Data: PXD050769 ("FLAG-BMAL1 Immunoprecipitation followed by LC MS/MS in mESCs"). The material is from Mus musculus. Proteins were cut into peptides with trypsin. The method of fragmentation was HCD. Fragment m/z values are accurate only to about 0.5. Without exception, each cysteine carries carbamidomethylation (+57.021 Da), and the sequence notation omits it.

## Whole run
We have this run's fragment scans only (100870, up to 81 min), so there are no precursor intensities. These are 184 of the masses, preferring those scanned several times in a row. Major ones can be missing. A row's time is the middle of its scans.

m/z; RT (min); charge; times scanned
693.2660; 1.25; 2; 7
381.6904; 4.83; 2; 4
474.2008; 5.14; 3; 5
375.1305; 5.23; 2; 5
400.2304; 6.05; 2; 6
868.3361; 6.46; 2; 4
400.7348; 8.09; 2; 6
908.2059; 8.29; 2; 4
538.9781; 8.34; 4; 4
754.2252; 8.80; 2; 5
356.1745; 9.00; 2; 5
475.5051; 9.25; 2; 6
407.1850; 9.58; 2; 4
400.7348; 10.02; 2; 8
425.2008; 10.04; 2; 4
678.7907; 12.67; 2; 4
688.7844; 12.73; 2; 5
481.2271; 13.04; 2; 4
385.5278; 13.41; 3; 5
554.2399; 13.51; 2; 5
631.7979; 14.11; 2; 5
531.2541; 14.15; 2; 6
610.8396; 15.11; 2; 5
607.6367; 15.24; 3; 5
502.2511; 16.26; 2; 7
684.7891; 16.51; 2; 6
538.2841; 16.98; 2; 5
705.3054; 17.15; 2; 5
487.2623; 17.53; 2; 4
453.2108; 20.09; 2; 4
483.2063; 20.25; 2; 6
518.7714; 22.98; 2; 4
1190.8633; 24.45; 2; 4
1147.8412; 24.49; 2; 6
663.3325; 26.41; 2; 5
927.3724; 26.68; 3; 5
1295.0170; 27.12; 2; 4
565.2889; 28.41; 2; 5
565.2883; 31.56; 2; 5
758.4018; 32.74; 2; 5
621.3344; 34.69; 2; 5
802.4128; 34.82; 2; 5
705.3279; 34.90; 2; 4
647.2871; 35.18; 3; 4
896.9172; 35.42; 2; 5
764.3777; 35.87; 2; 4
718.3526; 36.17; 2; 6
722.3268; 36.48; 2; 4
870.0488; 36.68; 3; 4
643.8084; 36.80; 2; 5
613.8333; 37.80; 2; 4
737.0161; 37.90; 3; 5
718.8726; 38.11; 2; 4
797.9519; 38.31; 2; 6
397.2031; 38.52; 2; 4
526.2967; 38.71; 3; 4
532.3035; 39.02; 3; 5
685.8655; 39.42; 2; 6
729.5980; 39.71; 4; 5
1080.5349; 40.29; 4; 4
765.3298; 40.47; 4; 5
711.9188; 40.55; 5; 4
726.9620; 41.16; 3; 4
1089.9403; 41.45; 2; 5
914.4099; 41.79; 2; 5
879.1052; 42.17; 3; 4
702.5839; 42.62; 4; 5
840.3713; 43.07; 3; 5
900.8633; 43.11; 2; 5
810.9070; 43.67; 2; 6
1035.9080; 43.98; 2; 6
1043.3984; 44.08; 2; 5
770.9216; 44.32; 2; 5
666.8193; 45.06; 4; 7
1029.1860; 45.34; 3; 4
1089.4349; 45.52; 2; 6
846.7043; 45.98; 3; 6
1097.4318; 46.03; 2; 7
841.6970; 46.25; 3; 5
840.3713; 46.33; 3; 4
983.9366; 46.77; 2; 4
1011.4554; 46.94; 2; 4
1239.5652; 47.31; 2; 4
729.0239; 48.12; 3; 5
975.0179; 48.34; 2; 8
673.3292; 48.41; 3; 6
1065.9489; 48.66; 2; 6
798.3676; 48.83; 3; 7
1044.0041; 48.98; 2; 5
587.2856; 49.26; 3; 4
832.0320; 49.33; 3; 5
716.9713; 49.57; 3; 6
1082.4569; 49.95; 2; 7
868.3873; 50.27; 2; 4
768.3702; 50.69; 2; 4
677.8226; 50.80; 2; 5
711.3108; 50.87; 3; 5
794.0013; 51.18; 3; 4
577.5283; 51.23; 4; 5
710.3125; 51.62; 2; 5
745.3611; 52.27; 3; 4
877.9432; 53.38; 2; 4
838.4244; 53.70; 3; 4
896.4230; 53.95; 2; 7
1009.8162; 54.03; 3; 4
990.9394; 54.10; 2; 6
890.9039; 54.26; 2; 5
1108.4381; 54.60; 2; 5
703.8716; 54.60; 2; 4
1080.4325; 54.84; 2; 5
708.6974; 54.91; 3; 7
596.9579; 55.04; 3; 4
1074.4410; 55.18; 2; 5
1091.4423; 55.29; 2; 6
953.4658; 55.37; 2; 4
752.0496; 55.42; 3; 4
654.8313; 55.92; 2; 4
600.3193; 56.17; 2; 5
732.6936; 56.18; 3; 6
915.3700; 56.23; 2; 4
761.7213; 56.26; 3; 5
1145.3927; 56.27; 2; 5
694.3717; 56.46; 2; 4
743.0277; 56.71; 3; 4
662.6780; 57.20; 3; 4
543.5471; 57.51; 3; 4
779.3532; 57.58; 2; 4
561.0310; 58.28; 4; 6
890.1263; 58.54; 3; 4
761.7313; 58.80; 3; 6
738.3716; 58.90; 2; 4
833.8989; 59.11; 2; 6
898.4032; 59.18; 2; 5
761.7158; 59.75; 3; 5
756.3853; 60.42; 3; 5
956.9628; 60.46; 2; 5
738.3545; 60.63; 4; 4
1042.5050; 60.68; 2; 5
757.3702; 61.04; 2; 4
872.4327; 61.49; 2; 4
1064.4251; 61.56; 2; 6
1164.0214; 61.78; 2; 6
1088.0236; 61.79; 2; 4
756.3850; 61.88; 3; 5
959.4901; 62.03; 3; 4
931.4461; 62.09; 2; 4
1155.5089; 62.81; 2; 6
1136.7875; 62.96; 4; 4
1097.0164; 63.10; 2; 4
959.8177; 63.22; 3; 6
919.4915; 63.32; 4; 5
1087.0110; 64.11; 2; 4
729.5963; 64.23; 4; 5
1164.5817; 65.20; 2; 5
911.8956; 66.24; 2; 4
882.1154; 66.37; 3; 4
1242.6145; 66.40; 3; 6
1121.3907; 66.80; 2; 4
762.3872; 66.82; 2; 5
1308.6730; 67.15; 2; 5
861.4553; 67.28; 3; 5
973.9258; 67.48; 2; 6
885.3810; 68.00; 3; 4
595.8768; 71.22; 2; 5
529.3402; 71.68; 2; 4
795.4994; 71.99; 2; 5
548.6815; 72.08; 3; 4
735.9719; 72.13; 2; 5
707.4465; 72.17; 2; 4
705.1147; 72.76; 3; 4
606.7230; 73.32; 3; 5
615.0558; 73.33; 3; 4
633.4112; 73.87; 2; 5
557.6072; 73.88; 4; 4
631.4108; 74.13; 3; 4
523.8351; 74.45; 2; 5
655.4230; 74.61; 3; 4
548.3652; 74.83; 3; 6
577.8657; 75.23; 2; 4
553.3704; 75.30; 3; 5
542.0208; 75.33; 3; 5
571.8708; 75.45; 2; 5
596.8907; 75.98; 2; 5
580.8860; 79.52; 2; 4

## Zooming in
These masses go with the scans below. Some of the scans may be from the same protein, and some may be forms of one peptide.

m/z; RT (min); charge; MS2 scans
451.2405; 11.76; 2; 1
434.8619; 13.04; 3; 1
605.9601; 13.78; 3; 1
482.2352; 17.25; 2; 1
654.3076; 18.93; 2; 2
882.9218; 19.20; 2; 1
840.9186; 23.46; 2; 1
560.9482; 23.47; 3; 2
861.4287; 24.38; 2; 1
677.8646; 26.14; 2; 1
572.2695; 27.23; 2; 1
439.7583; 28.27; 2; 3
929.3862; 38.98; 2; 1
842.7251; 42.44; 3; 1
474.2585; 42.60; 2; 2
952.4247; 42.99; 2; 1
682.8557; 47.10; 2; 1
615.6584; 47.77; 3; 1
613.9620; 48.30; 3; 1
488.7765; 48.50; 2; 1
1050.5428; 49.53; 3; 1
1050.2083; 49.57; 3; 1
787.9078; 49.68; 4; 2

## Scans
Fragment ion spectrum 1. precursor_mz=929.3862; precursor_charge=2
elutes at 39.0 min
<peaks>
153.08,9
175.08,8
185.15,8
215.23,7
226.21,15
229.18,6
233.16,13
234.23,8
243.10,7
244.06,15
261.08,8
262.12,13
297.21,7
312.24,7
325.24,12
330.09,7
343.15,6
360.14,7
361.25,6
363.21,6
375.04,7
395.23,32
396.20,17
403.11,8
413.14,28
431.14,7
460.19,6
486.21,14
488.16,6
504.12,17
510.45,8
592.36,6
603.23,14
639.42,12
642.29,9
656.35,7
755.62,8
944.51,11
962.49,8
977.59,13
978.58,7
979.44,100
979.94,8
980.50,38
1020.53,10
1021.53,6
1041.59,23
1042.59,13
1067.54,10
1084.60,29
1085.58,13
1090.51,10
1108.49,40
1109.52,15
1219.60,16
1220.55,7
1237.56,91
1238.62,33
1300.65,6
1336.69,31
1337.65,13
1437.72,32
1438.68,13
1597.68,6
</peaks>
Assigned peaks: 175.08 [y1 +R], 262.12 [y2 +S], 363.21 [y3 +T], 510.45 [y4 +F], 639.42 [y5 +E], 979.44 [y8 +PNE], 1108.49 [y9 +E], 1237.56 [y10 +E], 1336.69 [y11 +V], 1437.72 [y12 +T], 1597.68 [y13 +C], 261.08 [b2 +EM], 962.49 [y8-NH3], 243.10 [b2-H2O], 403.11 [b3-H2O], 504.12 [b4-H2O], 603.23 [b5-H2O], 233.16 [a2], 244.06 [b2-NH3 or y2-H2O], 1090.51 [b9 or y9-H2O], 1219.60 [y10-H2O or b10], 1109.52 [y9 13C], 1238.62 [y10 13C], 1337.65 [y11 13C], 1438.68 [y12 13C]
Candidate: EMCTVEEPNEEFTSR
Confidence: 99%
Source protein: Circadian locomoter output cycles protein kaput (Clock, O08785)

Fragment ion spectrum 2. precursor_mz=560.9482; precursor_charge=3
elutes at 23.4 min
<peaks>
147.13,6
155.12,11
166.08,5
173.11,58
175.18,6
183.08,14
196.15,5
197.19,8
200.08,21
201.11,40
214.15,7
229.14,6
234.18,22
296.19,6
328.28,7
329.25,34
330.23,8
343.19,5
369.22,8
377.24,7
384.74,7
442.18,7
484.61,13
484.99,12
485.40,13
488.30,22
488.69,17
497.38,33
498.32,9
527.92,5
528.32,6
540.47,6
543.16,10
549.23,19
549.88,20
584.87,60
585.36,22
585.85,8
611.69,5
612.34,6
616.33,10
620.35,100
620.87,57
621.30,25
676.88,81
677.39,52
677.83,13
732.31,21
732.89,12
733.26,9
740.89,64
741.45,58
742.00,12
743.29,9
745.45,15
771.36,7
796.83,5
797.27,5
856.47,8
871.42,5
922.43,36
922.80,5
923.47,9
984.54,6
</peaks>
Assigned peaks: 175.18 [y1 +R], 369.22 [y3 +PP], 497.38 [y4 +Q], 612.34 [y5 +D], 484.99 [y8²⁺ +AER], 549.23 [y9²⁺ +E], 584.87 [y10²⁺ +A], 620.35 [y11²⁺ +A], 676.88 [y12²⁺ +L], 740.89 [y13²⁺ +Q], 201.11 [b2 +AE], 329.25 [b3 +Q], 442.18 [b4 +L], 540.47 [y9-H2O²⁺], 183.08 [b2-H2O], 173.11 [a2], 498.32 [y4 13C]
Candidate: AEQLAAEAERDQPPR
Confidence: 99%
Source protein: Pre-mRNA-splicing factor SYF1 (Xab2, Q9DCD2)

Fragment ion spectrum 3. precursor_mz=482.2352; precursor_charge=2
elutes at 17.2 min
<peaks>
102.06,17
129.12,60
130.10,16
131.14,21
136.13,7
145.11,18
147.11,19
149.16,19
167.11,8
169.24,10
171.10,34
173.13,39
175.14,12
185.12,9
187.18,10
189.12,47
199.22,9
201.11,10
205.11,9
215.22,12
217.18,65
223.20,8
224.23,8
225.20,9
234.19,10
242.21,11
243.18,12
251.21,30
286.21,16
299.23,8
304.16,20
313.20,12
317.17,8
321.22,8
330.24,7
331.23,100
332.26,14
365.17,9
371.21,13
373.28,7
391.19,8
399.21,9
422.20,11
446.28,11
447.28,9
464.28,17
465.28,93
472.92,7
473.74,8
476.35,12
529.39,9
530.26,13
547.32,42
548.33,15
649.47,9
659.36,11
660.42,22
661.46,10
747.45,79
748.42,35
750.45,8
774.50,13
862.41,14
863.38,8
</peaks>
Assigned peaks: 147.11 [y1 +K], 234.19 [y2 +S], 331.23 [y3 +P], 446.28 [y4 +D], 547.32 [y5 +T], 660.42 [y6 +L], 747.45 [y7 +S], 862.41 [y8 +D], 217.18 [b2 +TD], 304.16 [b3 +S], 129.12 [y1-H2O], 313.20 [y3-H2O], 530.26 [y5-NH3], 286.21 [b3-H2O], 399.21 [b4-H2O], 189.12 [a2], 548.33 [y5 13C], 661.46 [y6 13C], 748.42 [y7 13C], 863.38 [y8 13C]
Candidate: TDSLTDPSK
Confidence: 99%
Source protein: Circadian locomoter output cycles protein kaput (Clock, O08785)

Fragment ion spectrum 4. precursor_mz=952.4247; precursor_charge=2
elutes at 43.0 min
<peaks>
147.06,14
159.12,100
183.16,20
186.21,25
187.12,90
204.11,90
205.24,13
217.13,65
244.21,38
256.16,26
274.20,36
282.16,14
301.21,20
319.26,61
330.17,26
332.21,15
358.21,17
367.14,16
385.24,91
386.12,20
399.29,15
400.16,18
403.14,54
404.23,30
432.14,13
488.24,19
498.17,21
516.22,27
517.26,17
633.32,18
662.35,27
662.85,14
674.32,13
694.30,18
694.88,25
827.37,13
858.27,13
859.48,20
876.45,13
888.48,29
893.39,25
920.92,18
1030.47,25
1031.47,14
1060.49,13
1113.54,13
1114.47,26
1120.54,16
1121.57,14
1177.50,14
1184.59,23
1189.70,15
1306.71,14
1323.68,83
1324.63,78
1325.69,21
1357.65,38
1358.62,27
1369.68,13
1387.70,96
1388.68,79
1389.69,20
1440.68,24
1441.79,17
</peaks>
Assigned peaks: 147.06 [y1 +K], 244.21 [y2 +P], 1060.49 [y9], 1189.70 [y10 +E], 1357.65 [y12 +PA], 159.12 [b2 +SA], 1369.68 [b14-NH3], 1358.62 [y12 13C]
Candidate: SAGQDSPAEEDALDLCPK at M+1
Confidence: 90%
Source protein: Peroxisome proliferator-activated receptor gamma coactivator-related protein 1 (Pprc1, Q6NZN1)

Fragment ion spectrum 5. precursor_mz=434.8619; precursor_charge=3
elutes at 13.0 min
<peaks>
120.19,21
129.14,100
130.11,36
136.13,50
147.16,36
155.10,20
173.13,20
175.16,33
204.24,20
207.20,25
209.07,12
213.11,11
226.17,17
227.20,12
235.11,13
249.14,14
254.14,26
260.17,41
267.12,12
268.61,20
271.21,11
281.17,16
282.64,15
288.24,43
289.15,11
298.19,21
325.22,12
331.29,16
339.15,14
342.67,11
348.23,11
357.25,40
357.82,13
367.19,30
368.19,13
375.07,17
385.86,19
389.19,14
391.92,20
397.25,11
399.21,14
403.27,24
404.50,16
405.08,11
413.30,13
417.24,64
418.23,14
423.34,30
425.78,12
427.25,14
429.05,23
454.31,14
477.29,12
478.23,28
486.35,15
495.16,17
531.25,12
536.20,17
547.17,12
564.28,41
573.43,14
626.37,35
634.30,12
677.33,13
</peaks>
Assigned peaks: 147.16 [y1 +K], 204.24 [y2 +G], 367.19 [y3 +Y], 626.37 [y5 +MQ], 298.19 [b2 +CH], 427.25 [b3 +E], 564.28 [b4 +H], 282.64 [b4²⁺], 677.33 [b5 +L], 339.15 [b5²⁺], 129.14 [y1-H2O], 477.29 [y4-H2O], 399.21 [a3], 136.13 [imm Y]
Candidate: CHEHLMQYGK
Confidence: 99%
Source protein: Circadian locomoter output cycles protein kaput (Clock, O08785)

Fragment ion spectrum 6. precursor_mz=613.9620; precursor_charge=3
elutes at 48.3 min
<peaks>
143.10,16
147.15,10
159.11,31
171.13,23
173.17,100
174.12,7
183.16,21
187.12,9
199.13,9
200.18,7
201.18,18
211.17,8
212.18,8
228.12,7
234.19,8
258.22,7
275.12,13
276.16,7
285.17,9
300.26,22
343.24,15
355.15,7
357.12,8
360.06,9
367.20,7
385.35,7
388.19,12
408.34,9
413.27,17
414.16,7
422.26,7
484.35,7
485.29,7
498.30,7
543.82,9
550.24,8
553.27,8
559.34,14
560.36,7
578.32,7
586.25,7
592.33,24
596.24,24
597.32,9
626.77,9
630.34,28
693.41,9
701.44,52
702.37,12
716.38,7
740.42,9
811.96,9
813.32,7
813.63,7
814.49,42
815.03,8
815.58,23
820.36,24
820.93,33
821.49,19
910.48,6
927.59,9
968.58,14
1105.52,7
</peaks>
Assigned peaks: 147.15 [y1 +K], 234.19 [y2 +S], 408.34 [y4 +SS], 592.33 [y6 +PS], 693.41 [y7 +T], 968.58 [y9 +FQ], 1105.52 [y10 +H], 553.27 [y10²⁺], 626.77 [y11²⁺ +F], 740.42 [y13²⁺ +NI], 820.36 [y14²⁺ +C], 201.18 [b2 +SL], 183.16 [b2-H2O], 343.24 [b3-H2O], 173.17 [a2]
Candidate: SLCNIFHFQTPSSSSK
Confidence: 99%
Source protein: Probable helicase senataxin (Setx, A2AKX3)

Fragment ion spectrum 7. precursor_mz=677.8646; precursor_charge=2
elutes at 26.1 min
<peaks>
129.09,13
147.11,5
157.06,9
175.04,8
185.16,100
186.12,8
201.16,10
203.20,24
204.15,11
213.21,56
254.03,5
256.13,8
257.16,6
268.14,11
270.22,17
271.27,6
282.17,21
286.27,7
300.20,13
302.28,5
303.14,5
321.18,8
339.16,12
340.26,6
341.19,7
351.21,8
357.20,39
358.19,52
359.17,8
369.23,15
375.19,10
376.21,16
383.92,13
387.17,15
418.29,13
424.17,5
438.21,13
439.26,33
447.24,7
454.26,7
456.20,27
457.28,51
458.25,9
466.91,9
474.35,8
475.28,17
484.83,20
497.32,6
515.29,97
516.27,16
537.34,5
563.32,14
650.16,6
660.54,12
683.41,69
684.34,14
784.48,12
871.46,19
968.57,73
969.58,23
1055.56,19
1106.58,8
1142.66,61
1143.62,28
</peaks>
Assigned peaks: 147.11 [y1 +K], 321.18 [y3 +SS], 418.29 [y4 +P], 515.29 [y5 +P], 683.41 [y7 +PA], 784.48 [y8 +T], 871.46 [y9 +S], 968.57 [y10 +P], 484.83 [y10²⁺], 1055.56 [y11 +S], 1142.66 [y12 +S], 213.21 [b2 +VL], 300.20 [b3 +S], 387.17 [b4 +S], 129.09 [y1-H2O], 497.32 [y5-H2O], 383.92 [y8-H2O²⁺], 282.17 [b3-H2O], 369.23 [b4-H2O], 185.16 [a2], 516.27 [y5 13C], 684.34 [y7 13C], 969.58 [y10 13C], 1143.62 [y12 13C]
Candidate: VLSSPSTPAPPSSK
Confidence: 99%
Source protein: CLOCK-interacting pacemaker (Cipc, Q8R0W1)

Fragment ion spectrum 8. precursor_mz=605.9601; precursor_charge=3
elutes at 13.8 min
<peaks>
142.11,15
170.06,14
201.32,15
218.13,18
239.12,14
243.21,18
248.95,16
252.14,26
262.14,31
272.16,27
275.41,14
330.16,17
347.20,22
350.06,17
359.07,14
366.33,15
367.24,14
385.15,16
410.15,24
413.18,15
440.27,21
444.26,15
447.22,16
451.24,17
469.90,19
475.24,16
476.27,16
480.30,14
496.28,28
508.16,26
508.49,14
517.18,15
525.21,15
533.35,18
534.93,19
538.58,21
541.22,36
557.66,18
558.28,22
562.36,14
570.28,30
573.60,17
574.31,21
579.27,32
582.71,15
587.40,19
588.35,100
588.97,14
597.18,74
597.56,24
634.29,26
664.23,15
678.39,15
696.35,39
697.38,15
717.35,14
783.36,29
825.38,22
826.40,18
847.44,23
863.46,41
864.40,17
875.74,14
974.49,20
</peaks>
Assigned peaks: 634.29 [y6], 863.46 [y8 +NN(deam)], 783.36 [y14²⁺], 252.14 [b2 +HN], 597.18 [b5 +LMT], 696.35 [b6 +V], 825.38 [b7 +E], 413.18 [b7²⁺], 974.49 [y9-NH3], 347.20 [b3-H2O], 579.27 [b5-H2O], 678.39 [b6-H2O], 496.28 [b4 or y9²⁺], 697.38 [b6 13C], 864.40 [y8 13C]
Candidate: HNLMTVEQNN(deam)GSSQKK
Confidence: 85%
Next best: HNLMTVEQN(deam)NGSSQKK, 10%
Too few site-determining ions to place the modification firmly.
Source protein: Serine/threonine-protein kinase PRP4 homolog (Prp4k, Q61136)

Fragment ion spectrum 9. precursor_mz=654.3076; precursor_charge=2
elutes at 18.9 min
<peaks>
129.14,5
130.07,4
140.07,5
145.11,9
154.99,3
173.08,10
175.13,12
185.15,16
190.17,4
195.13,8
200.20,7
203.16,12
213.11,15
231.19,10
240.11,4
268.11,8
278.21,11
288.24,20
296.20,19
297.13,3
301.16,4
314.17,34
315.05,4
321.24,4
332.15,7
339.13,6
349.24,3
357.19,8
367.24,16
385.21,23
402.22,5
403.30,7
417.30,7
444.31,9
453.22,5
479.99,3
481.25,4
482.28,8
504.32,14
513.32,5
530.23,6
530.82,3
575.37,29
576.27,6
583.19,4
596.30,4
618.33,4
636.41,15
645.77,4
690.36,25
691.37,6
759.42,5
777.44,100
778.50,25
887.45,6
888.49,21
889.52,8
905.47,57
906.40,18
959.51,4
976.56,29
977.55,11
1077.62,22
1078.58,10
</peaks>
Assigned peaks: 175.13 [y1 +R], 288.24 [y2 +I], 417.30 [y3 +E], 504.32 [y4 +S], 575.37 [y5 +A], 690.36 [y6 +D], 777.44 [y7 +S], 905.47 [y8 +Q], 453.22 [y8²⁺], 976.56 [y9 +A], 1077.62 [y10 +T], 231.19 [b2 +ET], 332.15 [b3 +T], 403.30 [b4 +A], 618.33 [b6 +QS], 759.42 [y7-H2O], 887.45 [y8-H2O], 888.49 [y8-NH3], 444.31 [y8-H2O²⁺], 959.51 [y9-NH3], 213.11 [b2-H2O], 314.17 [b3-H2O], 385.21 [b4-H2O], 513.32 [b5-H2O], 203.16 [a2], 576.27 [y5 13C], 691.37 [y6 13C], 778.50 [y7 13C], 889.52 [y8-NH3 13C], 906.40 [y8 13C], 977.55 [y9 13C], 1078.58 [y10 13C]
Candidate: ETTAQSDASEIR
Confidence: 99%
Source protein: Circadian locomoter output cycles protein kaput (Clock, O08785)

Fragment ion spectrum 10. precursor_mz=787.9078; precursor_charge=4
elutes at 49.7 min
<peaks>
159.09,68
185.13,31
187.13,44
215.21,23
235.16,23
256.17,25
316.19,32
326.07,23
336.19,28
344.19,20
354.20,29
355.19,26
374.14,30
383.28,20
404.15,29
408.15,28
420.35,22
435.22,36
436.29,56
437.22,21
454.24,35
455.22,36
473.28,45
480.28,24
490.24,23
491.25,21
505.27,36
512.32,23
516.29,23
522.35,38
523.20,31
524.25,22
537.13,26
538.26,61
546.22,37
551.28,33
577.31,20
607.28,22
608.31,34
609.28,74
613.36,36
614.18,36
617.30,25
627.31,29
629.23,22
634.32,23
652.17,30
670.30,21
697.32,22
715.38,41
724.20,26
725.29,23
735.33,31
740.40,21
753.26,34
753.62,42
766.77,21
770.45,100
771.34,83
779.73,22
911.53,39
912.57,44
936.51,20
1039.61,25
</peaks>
Assigned peaks: 454.24 [y4], 715.38 [y7 +SSS], 911.53 [y9 +PV], 1039.61 [y10 +Q], 627.31 [y12²⁺ +TL], 670.30 [y21³⁺], 215.21 [b2 +LT], 344.19 [b3 +E], 546.22 [b5 +DS], 436.29 [y4-H2O], 697.32 [y7-H2O], 326.07 [b3-H2O], 629.23 [b6-H2O], 187.13 [a2], 316.19 [a3], 437.22 [y4-H2O 13C]
Candidate: LTEDSTLQGVPSLGAGGSPQTLQPVSSSHVAK
Confidence: 90%
Source protein: CLOCK-interacting pacemaker (Cipc, Q8R0W1)

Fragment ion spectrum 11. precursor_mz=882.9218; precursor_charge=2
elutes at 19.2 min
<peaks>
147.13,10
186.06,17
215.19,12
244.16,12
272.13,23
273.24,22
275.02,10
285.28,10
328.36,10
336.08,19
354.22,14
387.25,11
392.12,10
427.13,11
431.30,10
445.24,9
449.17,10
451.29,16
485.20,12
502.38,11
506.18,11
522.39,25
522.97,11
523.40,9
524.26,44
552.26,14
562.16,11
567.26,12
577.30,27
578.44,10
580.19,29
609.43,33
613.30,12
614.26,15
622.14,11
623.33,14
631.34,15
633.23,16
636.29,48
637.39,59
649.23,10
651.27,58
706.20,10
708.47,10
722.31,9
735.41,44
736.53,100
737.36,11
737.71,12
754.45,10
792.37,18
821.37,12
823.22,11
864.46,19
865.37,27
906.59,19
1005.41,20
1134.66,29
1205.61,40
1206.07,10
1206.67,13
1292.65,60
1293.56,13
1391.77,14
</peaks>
Assigned peaks: 147.13 [y1 +K], 275.02 [y2 +Q], 449.17 [y4 +SS], 506.18 [y5 +G], 577.30 [y6 +A], 792.37 [y8 +SQ], 906.59 [y9 +N], 1005.41 [y10 +V], 1134.66 [y11 +E], 1205.61 [y12 +A], 1292.65 [y13 +S], 1391.77 [y14 +V], 186.06 [b2 +GQ], 631.34 [b7], 431.30 [y4-H2O], 613.30 [b7-H2O], 614.26 [b7-NH3], 445.24 [a5], 578.44 [y6 13C], 1293.56 [y13 13C]
Candidate: GQSTVSAEVNSQAGSSQK
Confidence: 99%
Source protein: Peroxisome proliferator-activated receptor gamma coactivator-related protein 1 (Pprc1, Q6NZN1)

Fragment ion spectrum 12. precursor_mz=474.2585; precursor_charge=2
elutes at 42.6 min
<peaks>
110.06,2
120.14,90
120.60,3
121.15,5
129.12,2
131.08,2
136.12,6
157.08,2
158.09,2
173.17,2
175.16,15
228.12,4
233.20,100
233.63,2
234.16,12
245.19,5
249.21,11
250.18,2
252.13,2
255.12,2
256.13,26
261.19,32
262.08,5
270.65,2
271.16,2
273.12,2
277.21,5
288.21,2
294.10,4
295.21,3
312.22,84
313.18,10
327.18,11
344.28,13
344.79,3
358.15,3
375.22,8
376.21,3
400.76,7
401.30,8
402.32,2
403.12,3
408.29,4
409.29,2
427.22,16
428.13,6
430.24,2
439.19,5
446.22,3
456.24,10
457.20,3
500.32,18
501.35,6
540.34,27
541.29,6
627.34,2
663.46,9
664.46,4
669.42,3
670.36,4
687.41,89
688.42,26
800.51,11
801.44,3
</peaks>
Assigned peaks: 175.16 [y1 +R], 312.22 [y2 +H], 427.22 [y3 +D], 540.34 [y4 +L], 687.41 [y5 +F], 344.28 [y5²⁺], 800.51 [y6 +L], 400.76 [y6²⁺], 261.19 [b2 +FL], 408.29 [b3 +F], 158.09 [y1-NH3], 669.42 [y5-H2O], 670.36 [y5-NH3], 233.20 [a2], 110.06 [imm H], 428.13 [y3 13C], 541.29 [y4 13C], 688.42 [y5 13C], 801.44 [y6 13C]
Candidate: FLFLDHR
Confidence: 99%
Source protein: Circadian locomoter output cycles protein kaput (Clock, O08785) (or a close relative)

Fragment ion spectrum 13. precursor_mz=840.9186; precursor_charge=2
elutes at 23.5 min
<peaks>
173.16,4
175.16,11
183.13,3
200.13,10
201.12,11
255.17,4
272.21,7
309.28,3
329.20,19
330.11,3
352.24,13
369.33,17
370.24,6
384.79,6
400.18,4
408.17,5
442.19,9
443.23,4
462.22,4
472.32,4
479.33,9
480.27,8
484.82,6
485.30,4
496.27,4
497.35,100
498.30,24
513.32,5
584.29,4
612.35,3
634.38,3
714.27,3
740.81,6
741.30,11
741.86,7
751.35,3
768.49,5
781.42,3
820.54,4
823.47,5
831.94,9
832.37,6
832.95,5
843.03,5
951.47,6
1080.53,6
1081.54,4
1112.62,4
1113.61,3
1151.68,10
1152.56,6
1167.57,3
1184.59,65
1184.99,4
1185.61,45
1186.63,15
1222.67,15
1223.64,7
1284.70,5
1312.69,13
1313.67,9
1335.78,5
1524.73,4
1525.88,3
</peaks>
The same neutral mass as scan 2, at another charge and at about the same time. Shared peaks include scan 2's b3, b4, y1, y3, y4, y5, y8²⁺ and y13²⁺.
Assigned peaks: 175.16 [y1 +R], 272.21 [y2 +P], 369.33 [y3 +P], 497.35 [y4 +Q], 612.35 [y5 +D], 768.49 [y6 +R], 484.82 [y8²⁺ +AE], 741.30 [y13²⁺], 201.12 [b2 +AE], 329.20 [b3 +Q], 442.19 [b4 +L], 513.32 [b5 +A], 584.29 [b6 +A], 1184.59 [b11], 1312.69 [b12 +Q], 255.17 [y2-NH3], 352.24 [y3-NH3], 479.33 [y4-H2O], 751.35 [y6-NH3], 951.47 [y8-NH3], 1080.53 [y9-NH3], 1151.68 [y10-NH3], 1222.67 [y11-NH3], 1335.78 [y12-NH3], 183.13 [b2-H2O], 496.27 [b5-NH3], 1167.57 [b11-NH3], 173.16 [a2], 485.30 [a5], 1284.70 [a12], 831.94 [precursor-H2O²⁺], 498.30 [y4 13C], 1081.54 [y9-NH3 13C], 1152.56 [y10-NH3 13C], 1223.64 [y11-NH3 13C], 1313.67 [b12 13C]
Candidate: AEQLAAEAERDQPPR
Confidence: 99%
Source protein: Pre-mRNA-splicing factor SYF1 (Xab2, Q9DCD2)

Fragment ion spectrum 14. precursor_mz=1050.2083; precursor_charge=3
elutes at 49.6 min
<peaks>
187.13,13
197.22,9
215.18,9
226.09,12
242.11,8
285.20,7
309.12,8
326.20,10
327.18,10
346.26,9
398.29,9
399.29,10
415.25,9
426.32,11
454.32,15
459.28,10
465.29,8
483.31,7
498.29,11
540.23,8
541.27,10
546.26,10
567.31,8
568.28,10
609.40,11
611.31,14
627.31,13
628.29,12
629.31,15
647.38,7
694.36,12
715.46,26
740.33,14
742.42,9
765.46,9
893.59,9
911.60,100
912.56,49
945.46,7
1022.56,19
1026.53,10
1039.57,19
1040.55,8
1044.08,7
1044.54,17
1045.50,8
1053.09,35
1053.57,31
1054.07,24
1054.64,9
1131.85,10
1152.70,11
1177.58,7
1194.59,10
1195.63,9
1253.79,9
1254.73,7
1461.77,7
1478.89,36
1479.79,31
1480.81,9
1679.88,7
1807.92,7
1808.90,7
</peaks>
Same neutral mass as scan 10, at another charge and at about the same time. Shared peaks include that scan's b2, b5, y4, y7, y9, y10 and y12²⁺.
Assigned peaks: 454.32 [y4], 541.27 [y5 +S], 715.46 [y7 +SS], 911.60 [y9 +PV], 1039.57 [y10 +Q], 1152.70 [y11 +L], 1253.79 [y12 +T], 627.31 [y12²⁺], 1478.89 [y14 +PQ], 1679.88 [y17 +GGS], 1807.92 [y19 +GA], 1053.09 [y22²⁺ +PSL], 215.18 [b2 +LT], 459.28 [b4 +ED], 546.26 [b5 +S], 647.38 [b6 +T], 945.46 [b9 +LQG], 1044.54 [b10 +V], 611.31 [y6-NH3], 893.59 [y9-H2O], 1022.56 [y10-NH3], 1461.77 [y14-NH3], 1044.08 [y22-H2O²⁺], 197.22 [b2-H2O], 326.20 [b3-H2O], 629.31 [b6-H2O], 742.42 [b7-H2O], 1026.53 [b10-H2O], 187.13 [a2], 912.56 [y9 13C], 1040.55 [y10 13C], 1045.50 [b10 13C], 1254.73 [y12 13C], 1479.79 [y14 13C], 1808.90 [y19 13C]
Candidate: LTEDSTLQGVPSLGAGGSPQTLQPVSSSHVAK
Confidence: 99%
Source protein: CLOCK-interacting pacemaker (Cipc, Q8R0W1)

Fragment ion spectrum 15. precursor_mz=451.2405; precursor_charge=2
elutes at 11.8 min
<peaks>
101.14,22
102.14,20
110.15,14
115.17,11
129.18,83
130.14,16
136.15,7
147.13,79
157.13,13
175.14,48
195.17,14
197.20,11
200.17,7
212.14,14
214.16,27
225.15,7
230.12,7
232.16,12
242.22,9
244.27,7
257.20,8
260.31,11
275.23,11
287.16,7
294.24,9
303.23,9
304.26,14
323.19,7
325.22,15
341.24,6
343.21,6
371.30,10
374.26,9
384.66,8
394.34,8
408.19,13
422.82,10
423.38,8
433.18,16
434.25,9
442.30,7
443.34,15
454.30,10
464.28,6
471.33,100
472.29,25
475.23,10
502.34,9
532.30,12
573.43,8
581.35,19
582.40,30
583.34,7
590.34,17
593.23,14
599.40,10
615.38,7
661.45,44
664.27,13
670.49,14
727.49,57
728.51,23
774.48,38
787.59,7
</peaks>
Assigned peaks: 260.31 [y2 +LK], 374.26 [y3 +N], 471.33 [y4 +P], 599.40 [y5 +Q], 670.49 [y6 +A], 727.49 [y7 +G], 175.14 [b2 +SS], 232.16 [b3 +G], 303.23 [b4 +A], 129.18 [y1-H2O], 242.22 [y2-H2O], 454.30 [y4-NH3], 582.40 [y5-NH3], 157.13 [b2-H2O], 214.16 [b3-H2O], 275.23 [a4], 147.13 [y1 or a2], 442.30 [precursor-H2O²⁺], 472.29 [y4 13C], 583.34 [y5-NH3 13C], 728.51 [y7 13C]
Candidate: SSGAQPNLK
Confidence: 99%
Source protein: Probable helicase senataxin (Setx, A2AKX3)

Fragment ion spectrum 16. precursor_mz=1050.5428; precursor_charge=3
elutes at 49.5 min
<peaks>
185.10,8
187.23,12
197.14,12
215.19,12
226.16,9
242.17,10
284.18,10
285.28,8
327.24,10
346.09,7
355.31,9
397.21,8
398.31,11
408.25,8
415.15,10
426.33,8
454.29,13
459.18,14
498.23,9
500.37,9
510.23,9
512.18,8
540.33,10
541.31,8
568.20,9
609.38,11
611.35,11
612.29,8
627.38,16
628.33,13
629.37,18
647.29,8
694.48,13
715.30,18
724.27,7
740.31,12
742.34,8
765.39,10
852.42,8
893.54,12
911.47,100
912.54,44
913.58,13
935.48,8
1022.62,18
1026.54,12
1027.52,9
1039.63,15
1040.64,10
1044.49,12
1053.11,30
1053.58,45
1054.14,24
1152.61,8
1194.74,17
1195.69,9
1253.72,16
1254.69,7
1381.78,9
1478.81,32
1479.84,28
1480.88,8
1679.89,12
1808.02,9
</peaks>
Assigned peaks: 454.29 [y4], 541.31 [y5 +S], 628.33 [y6 +S], 715.30 [y7 +S], 911.47 [y9 +PV], 1039.63 [y10 +Q], 1152.61 [y11 +L], 1253.72 [y12 +T], 627.38 [y12²⁺], 1381.78 [y13 +Q], 1478.81 [y14 +P], 1679.89 [y17 +GGS], 1808.02 [y19 +GA], 1053.11 [y22²⁺ +PSL], 215.19 [b2 +LT], 459.18 [b4 +ED], 647.29 [b6 +ST], 1044.49 [b10], 611.35 [y6-NH3], 893.54 [y9-H2O], 1022.62 [y10-NH3], 197.14 [b2-H2O], 629.37 [b6-H2O], 742.34 [b7-H2O], 1026.54 [b10-H2O], 187.23 [a2], 912.54 [y9 13C], 1040.64 [y10 13C], 1254.69 [y12 13C], 1479.84 [y14 13C]
Candidate: LTEDSTLQGVPSLGAGGSPQTLQPVSSSHVAK at M+1
Confidence: 99%
Source protein: CLOCK-interacting pacemaker (Cipc, Q8R0W1)

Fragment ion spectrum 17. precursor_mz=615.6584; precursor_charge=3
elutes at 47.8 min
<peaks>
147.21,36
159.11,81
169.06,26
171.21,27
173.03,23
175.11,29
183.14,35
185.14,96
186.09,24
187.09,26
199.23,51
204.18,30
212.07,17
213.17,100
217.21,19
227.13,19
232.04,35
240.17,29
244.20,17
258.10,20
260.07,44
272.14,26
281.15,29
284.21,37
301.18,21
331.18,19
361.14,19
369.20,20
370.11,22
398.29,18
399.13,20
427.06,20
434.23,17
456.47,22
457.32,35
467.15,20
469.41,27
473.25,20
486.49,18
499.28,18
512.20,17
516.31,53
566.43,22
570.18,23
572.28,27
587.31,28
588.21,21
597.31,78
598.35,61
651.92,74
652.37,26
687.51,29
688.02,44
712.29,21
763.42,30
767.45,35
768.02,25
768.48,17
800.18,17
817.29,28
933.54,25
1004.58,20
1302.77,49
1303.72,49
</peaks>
Assigned peaks: 147.21 [y1 +K], 763.42 [y6], 933.54 [y8 +AV], 467.15 [y8²⁺], 1004.58 [y9 +A], 1302.77 [y12 +PSN], 651.92 [y12²⁺], 687.51 [y13²⁺ +A], 767.45 [y14²⁺ +C], 512.20 [y14³⁺], 817.29 [y15²⁺ +V], 213.17 [b2 +VL], 185.14 [a2], 284.21 [a3], 1303.72 [y12 13C]
Candidate: VLVCAPSNAAVDELMKK
Confidence: 99%
Source protein: Probable helicase senataxin (Setx, A2AKX3)

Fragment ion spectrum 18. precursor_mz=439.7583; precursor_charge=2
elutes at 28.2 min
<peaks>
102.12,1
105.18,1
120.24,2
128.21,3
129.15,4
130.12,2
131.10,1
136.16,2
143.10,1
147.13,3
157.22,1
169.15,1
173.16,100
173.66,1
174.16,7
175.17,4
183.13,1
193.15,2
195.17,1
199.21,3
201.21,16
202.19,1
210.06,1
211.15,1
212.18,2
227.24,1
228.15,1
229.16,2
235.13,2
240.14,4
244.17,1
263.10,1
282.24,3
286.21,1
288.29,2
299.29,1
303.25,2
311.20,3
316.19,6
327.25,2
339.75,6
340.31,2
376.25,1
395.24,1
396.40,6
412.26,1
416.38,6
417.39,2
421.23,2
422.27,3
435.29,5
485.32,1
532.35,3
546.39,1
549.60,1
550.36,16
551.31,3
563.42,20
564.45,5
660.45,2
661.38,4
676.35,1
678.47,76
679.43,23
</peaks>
Assigned peaks: 147.13 [y1 +K], 303.25 [y2 +R], 416.38 [y3 +L], 563.42 [y4 +F], 282.24 [y4²⁺], 678.47 [y5 +D], 339.75 [y5²⁺], 396.40 [y6²⁺ +I], 201.21 [b2 +SI], 316.19 [b3 +D], 129.15 [y1-H2O], 660.45 [y5-H2O], 661.38 [y5-NH3], 173.16 [a2], 435.29 [a4], 417.39 [y3 13C], 564.45 [y4 13C], 679.43 [y5 13C]
Candidate: SIDFLRK
Confidence: 99%
Source protein: Circadian locomoter output cycles protein kaput (Clock, O08785)

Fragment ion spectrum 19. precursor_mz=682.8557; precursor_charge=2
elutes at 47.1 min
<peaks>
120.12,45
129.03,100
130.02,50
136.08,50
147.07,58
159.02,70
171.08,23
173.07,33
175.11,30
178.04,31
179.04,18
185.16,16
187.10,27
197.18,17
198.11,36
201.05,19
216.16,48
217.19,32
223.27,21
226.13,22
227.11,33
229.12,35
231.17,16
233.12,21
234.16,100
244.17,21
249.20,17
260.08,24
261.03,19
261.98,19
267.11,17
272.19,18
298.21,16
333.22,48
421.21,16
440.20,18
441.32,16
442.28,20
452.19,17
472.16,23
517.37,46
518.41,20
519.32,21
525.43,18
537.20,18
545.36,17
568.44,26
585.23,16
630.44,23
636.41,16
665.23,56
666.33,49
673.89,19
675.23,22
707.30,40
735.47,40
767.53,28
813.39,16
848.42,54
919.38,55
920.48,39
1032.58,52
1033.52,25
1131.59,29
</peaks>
Assigned peaks: 147.07 [y1 +K], 234.16 [y2 +S], 333.22 [y3 +V], 517.37 [y5 +AI], 630.44 [y6 +I], 767.53 [y7 +H], 735.47 [b6], 848.42 [b7 +I], 919.38 [b8 +A], 1032.58 [b9 +I], 1131.59 [b10 +V], 129.03 [y1-H2O], 452.19 [b4-NH3], 673.89 [precursor-H2O²⁺], 518.41 [y5 13C], 920.48 [b8 13C], 1033.52 [b9 13C]
Candidate: (pyro)-QELDEHIAIVSK
Confidence: 99%
Source protein: Probable helicase senataxin (Setx, A2AKX3)

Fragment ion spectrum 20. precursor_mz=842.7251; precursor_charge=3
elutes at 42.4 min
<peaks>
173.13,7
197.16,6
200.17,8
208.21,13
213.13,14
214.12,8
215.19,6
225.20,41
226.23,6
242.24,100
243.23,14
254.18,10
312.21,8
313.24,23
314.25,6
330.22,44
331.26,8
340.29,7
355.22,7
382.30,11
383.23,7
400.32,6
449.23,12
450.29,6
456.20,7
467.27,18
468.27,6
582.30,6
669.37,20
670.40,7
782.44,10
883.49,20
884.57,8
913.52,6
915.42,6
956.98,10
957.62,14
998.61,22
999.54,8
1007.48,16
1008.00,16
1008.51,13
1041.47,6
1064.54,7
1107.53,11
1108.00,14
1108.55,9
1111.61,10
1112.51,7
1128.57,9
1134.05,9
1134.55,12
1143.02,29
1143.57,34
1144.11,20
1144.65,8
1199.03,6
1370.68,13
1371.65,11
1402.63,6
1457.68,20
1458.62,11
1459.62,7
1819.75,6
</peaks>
Assigned peaks: 330.22 [y3 +PDV], 467.27 [y4 +H], 582.30 [y5 +D], 669.37 [y6 +S], 782.44 [y7 +L], 883.49 [y8 +T], 998.61 [y9 +D], 1111.61 [y10 +L], 1370.68 [y13 +GSD], 1457.68 [y14 +S], 913.52 [y18²⁺], 956.98 [y19²⁺ +S], 1007.48 [y20²⁺ +T], 1107.53 [y22²⁺ +SL], 1143.02 [y23²⁺ +A], 242.24 [b2 +LQ], 313.24 [b3 +A], 400.32 [b4 +S], 312.21 [y3-H2O], 449.23 [y4-H2O], 1134.05 [y23-H2O²⁺], 225.20 [b2-NH3], 382.30 [b4-H2O], 915.42 [b10-NH3], 468.27 [y4 13C], 670.40 [y6 13C], 884.57 [y8 13C], 999.54 [y9 13C], 1112.51 [y10 13C], 1371.65 [y13 13C], 1458.62 [y14 13C]
Candidate: LQASLTSGSSHSGSDLDTLSDHPDV
Confidence: 99%
Source protein: CLOCK-interacting pacemaker (Cipc, Q8R0W1)

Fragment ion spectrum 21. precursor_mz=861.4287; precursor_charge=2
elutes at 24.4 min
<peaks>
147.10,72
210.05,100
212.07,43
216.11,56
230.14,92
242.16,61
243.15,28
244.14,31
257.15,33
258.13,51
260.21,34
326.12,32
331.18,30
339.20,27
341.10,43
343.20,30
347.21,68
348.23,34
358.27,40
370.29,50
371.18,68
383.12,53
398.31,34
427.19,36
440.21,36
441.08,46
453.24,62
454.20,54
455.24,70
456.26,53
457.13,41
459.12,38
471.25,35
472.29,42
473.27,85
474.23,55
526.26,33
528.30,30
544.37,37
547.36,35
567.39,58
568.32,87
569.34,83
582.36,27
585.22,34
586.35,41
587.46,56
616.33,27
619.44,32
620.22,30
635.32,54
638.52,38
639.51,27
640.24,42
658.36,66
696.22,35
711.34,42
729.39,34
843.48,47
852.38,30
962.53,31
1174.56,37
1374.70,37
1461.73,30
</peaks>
Assigned peaks: 147.10 [y1 +K], 260.21 [y2 +L], 347.21 [y3 +S], 547.36 [y5 +TV], 216.11 [b2 +SQ], 331.18 [b3 +D], 1174.56 [b11], 1374.70 [b13 +TV], 1461.73 [b14 +S], 242.16 [y2-H2O]
Candidate: SQDSGSDNRINTVSLK at M+1
Confidence: 99%
Source protein: Circadian locomoter output cycles protein kaput (Clock, O08785)

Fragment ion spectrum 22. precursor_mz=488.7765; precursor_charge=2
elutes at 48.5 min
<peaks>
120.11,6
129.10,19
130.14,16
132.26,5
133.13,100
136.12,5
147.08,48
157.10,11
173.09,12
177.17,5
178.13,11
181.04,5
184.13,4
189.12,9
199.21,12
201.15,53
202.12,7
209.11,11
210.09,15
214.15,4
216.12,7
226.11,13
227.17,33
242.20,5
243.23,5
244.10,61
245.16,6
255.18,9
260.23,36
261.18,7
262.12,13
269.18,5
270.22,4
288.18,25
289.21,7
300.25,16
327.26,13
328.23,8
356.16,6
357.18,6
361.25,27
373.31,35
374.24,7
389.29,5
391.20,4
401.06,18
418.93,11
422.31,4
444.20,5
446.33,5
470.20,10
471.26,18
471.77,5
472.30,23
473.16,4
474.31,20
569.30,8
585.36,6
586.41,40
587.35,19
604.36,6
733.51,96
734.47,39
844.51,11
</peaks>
Assigned peaks: 147.08 [y1 +K], 260.23 [y2 +I], 373.31 [y3 +L], 472.30 [y4 +V], 586.41 [y5 +N], 733.51 [y6 +F], 244.10 [b2 +DQ], 391.20 [b3 +F], 604.36 [b5 +NV], 129.10 [y1-H2O], 242.20 [y2-H2O], 243.23 [y2-NH3], 844.51 [y7-NH3], 226.11 [b2-H2O], 227.17 [b2-NH3], 216.12 [a2], 120.11 [imm F], 473.16 [y4 13C], 587.35 [y5 13C], 734.47 [y6 13C]
Candidate: DQFNVLIK
Confidence: 99%
Source protein: Circadian locomoter output cycles protein kaput (Clock, O08785) (or a close relative)

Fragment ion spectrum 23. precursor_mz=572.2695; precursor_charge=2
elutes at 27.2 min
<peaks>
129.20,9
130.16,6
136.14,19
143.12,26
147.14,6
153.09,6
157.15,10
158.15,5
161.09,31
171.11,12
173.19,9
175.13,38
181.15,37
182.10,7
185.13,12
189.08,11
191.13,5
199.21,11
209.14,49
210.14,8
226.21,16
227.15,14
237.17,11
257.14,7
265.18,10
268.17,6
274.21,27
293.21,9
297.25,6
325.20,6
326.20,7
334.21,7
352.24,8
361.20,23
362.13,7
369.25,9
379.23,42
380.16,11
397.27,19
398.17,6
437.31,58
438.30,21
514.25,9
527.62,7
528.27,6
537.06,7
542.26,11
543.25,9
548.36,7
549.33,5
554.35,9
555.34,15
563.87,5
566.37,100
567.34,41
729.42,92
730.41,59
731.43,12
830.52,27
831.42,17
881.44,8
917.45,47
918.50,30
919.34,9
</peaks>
Assigned peaks: 175.13 [y1 +R], 274.21 [y2 +V], 437.31 [y3 +Y], 566.37 [y4 +E], 729.42 [y5 +Y], 830.52 [y6 +T], 917.45 [y7 +S], 227.15 [b2 +EP], 157.15 [y1-H2O], 257.14 [y2-NH3], 548.36 [y4-H2O], 209.14 [b2-H2O], 397.27 [b4-H2O], 199.21 [a2], 136.14 [imm Y], 398.17 [b4-H2O 13C], 438.30 [y3 13C], 567.34 [y4 13C], 831.42 [y6 13C], 918.50 [y7 13C]
Candidate: EPSTYEYVR
Confidence: 99%
Source protein: Circadian locomoter output cycles protein kaput (Clock, O08785)

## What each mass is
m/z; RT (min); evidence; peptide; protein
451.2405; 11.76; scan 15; SSGAQPNLK; Setx
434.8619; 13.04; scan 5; CHEHLMQYGK; Clock
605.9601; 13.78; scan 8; HNLMTVEQNN(deam)GSSQKK (site uncertain); Prp4k
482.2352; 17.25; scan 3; TDSLTDPSK; Clock
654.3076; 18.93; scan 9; ETTAQSDASEIR; Clock
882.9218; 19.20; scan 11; GQSTVSAEVNSQAGSSQK; Pprc1
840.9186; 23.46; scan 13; AEQLAAEAERDQPPR; Xab2
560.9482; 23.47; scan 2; AEQLAAEAERDQPPR; Xab2
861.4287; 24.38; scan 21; SQDSGSDNRINTVSLK at M+1; Clock
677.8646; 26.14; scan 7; VLSSPSTPAPPSSK; Cipc
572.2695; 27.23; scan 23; EPSTYEYVR; Clock
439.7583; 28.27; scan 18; SIDFLRK; Clock
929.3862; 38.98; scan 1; EMCTVEEPNEEFTSR; Clock
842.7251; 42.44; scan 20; LQASLTSGSSHSGSDLDTLSDHPDV; Cipc
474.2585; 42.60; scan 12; FLFLDHR; Clock (or a close relative)
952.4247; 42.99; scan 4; SAGQDSPAEEDALDLCPK at M+1; Pprc1
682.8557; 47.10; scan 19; (pyro)-QELDEHIAIVSK; Setx
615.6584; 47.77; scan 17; VLVCAPSNAAVDELMKK; Setx
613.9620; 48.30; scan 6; SLCNIFHFQTPSSSSK; Setx
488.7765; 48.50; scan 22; DQFNVLIK; Clock (or a close relative)
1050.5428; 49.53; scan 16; LTEDSTLQGVPSLGAGGSPQTLQPVSSSHVAK at M+1; Cipc
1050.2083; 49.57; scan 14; LTEDSTLQGVPSLGAGGSPQTLQPVSSSHVAK; Cipc
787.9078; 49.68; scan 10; LTEDSTLQGVPSLGAGGSPQTLQPVSSSHVAK; Cipc

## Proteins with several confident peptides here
- Scans 1, 3, 5, 9, 12, 18, 21, 22 and 23: 9 peptides of Circadian locomoter output cycles protein kaput (Clock, O08785). These scans cover residues 48-55, 77-83, 86-97, 206-214, 265-279, 286-292, 324-333, 403-418 and 843-851 of its 855 residues. 2 of the peptides could also come from a close relative.
- Scans 4 and 11: 2 peptides of Peroxisome proliferator-activated receptor gamma coactivator-related protein 1 (Pprc1, Q6NZN1). These scans cover residues 478-495 and 536-553 of its 1644 residues.
- Scans 6, 15, 17 and 19: 4 peptides of Probable helicase senataxin (Setx, A2AKX3). These scans cover residues 1609-1617, 1635-1650, 1979-1995 and 2086-2097 of its 2646 residues.
- Scans 7, 10, 14, 16 and 20: 3 peptides of CLOCK-interacting pacemaker (Cipc, Q8R0W1). These scans cover residues 241-286 and 408-432 of its 432 residues.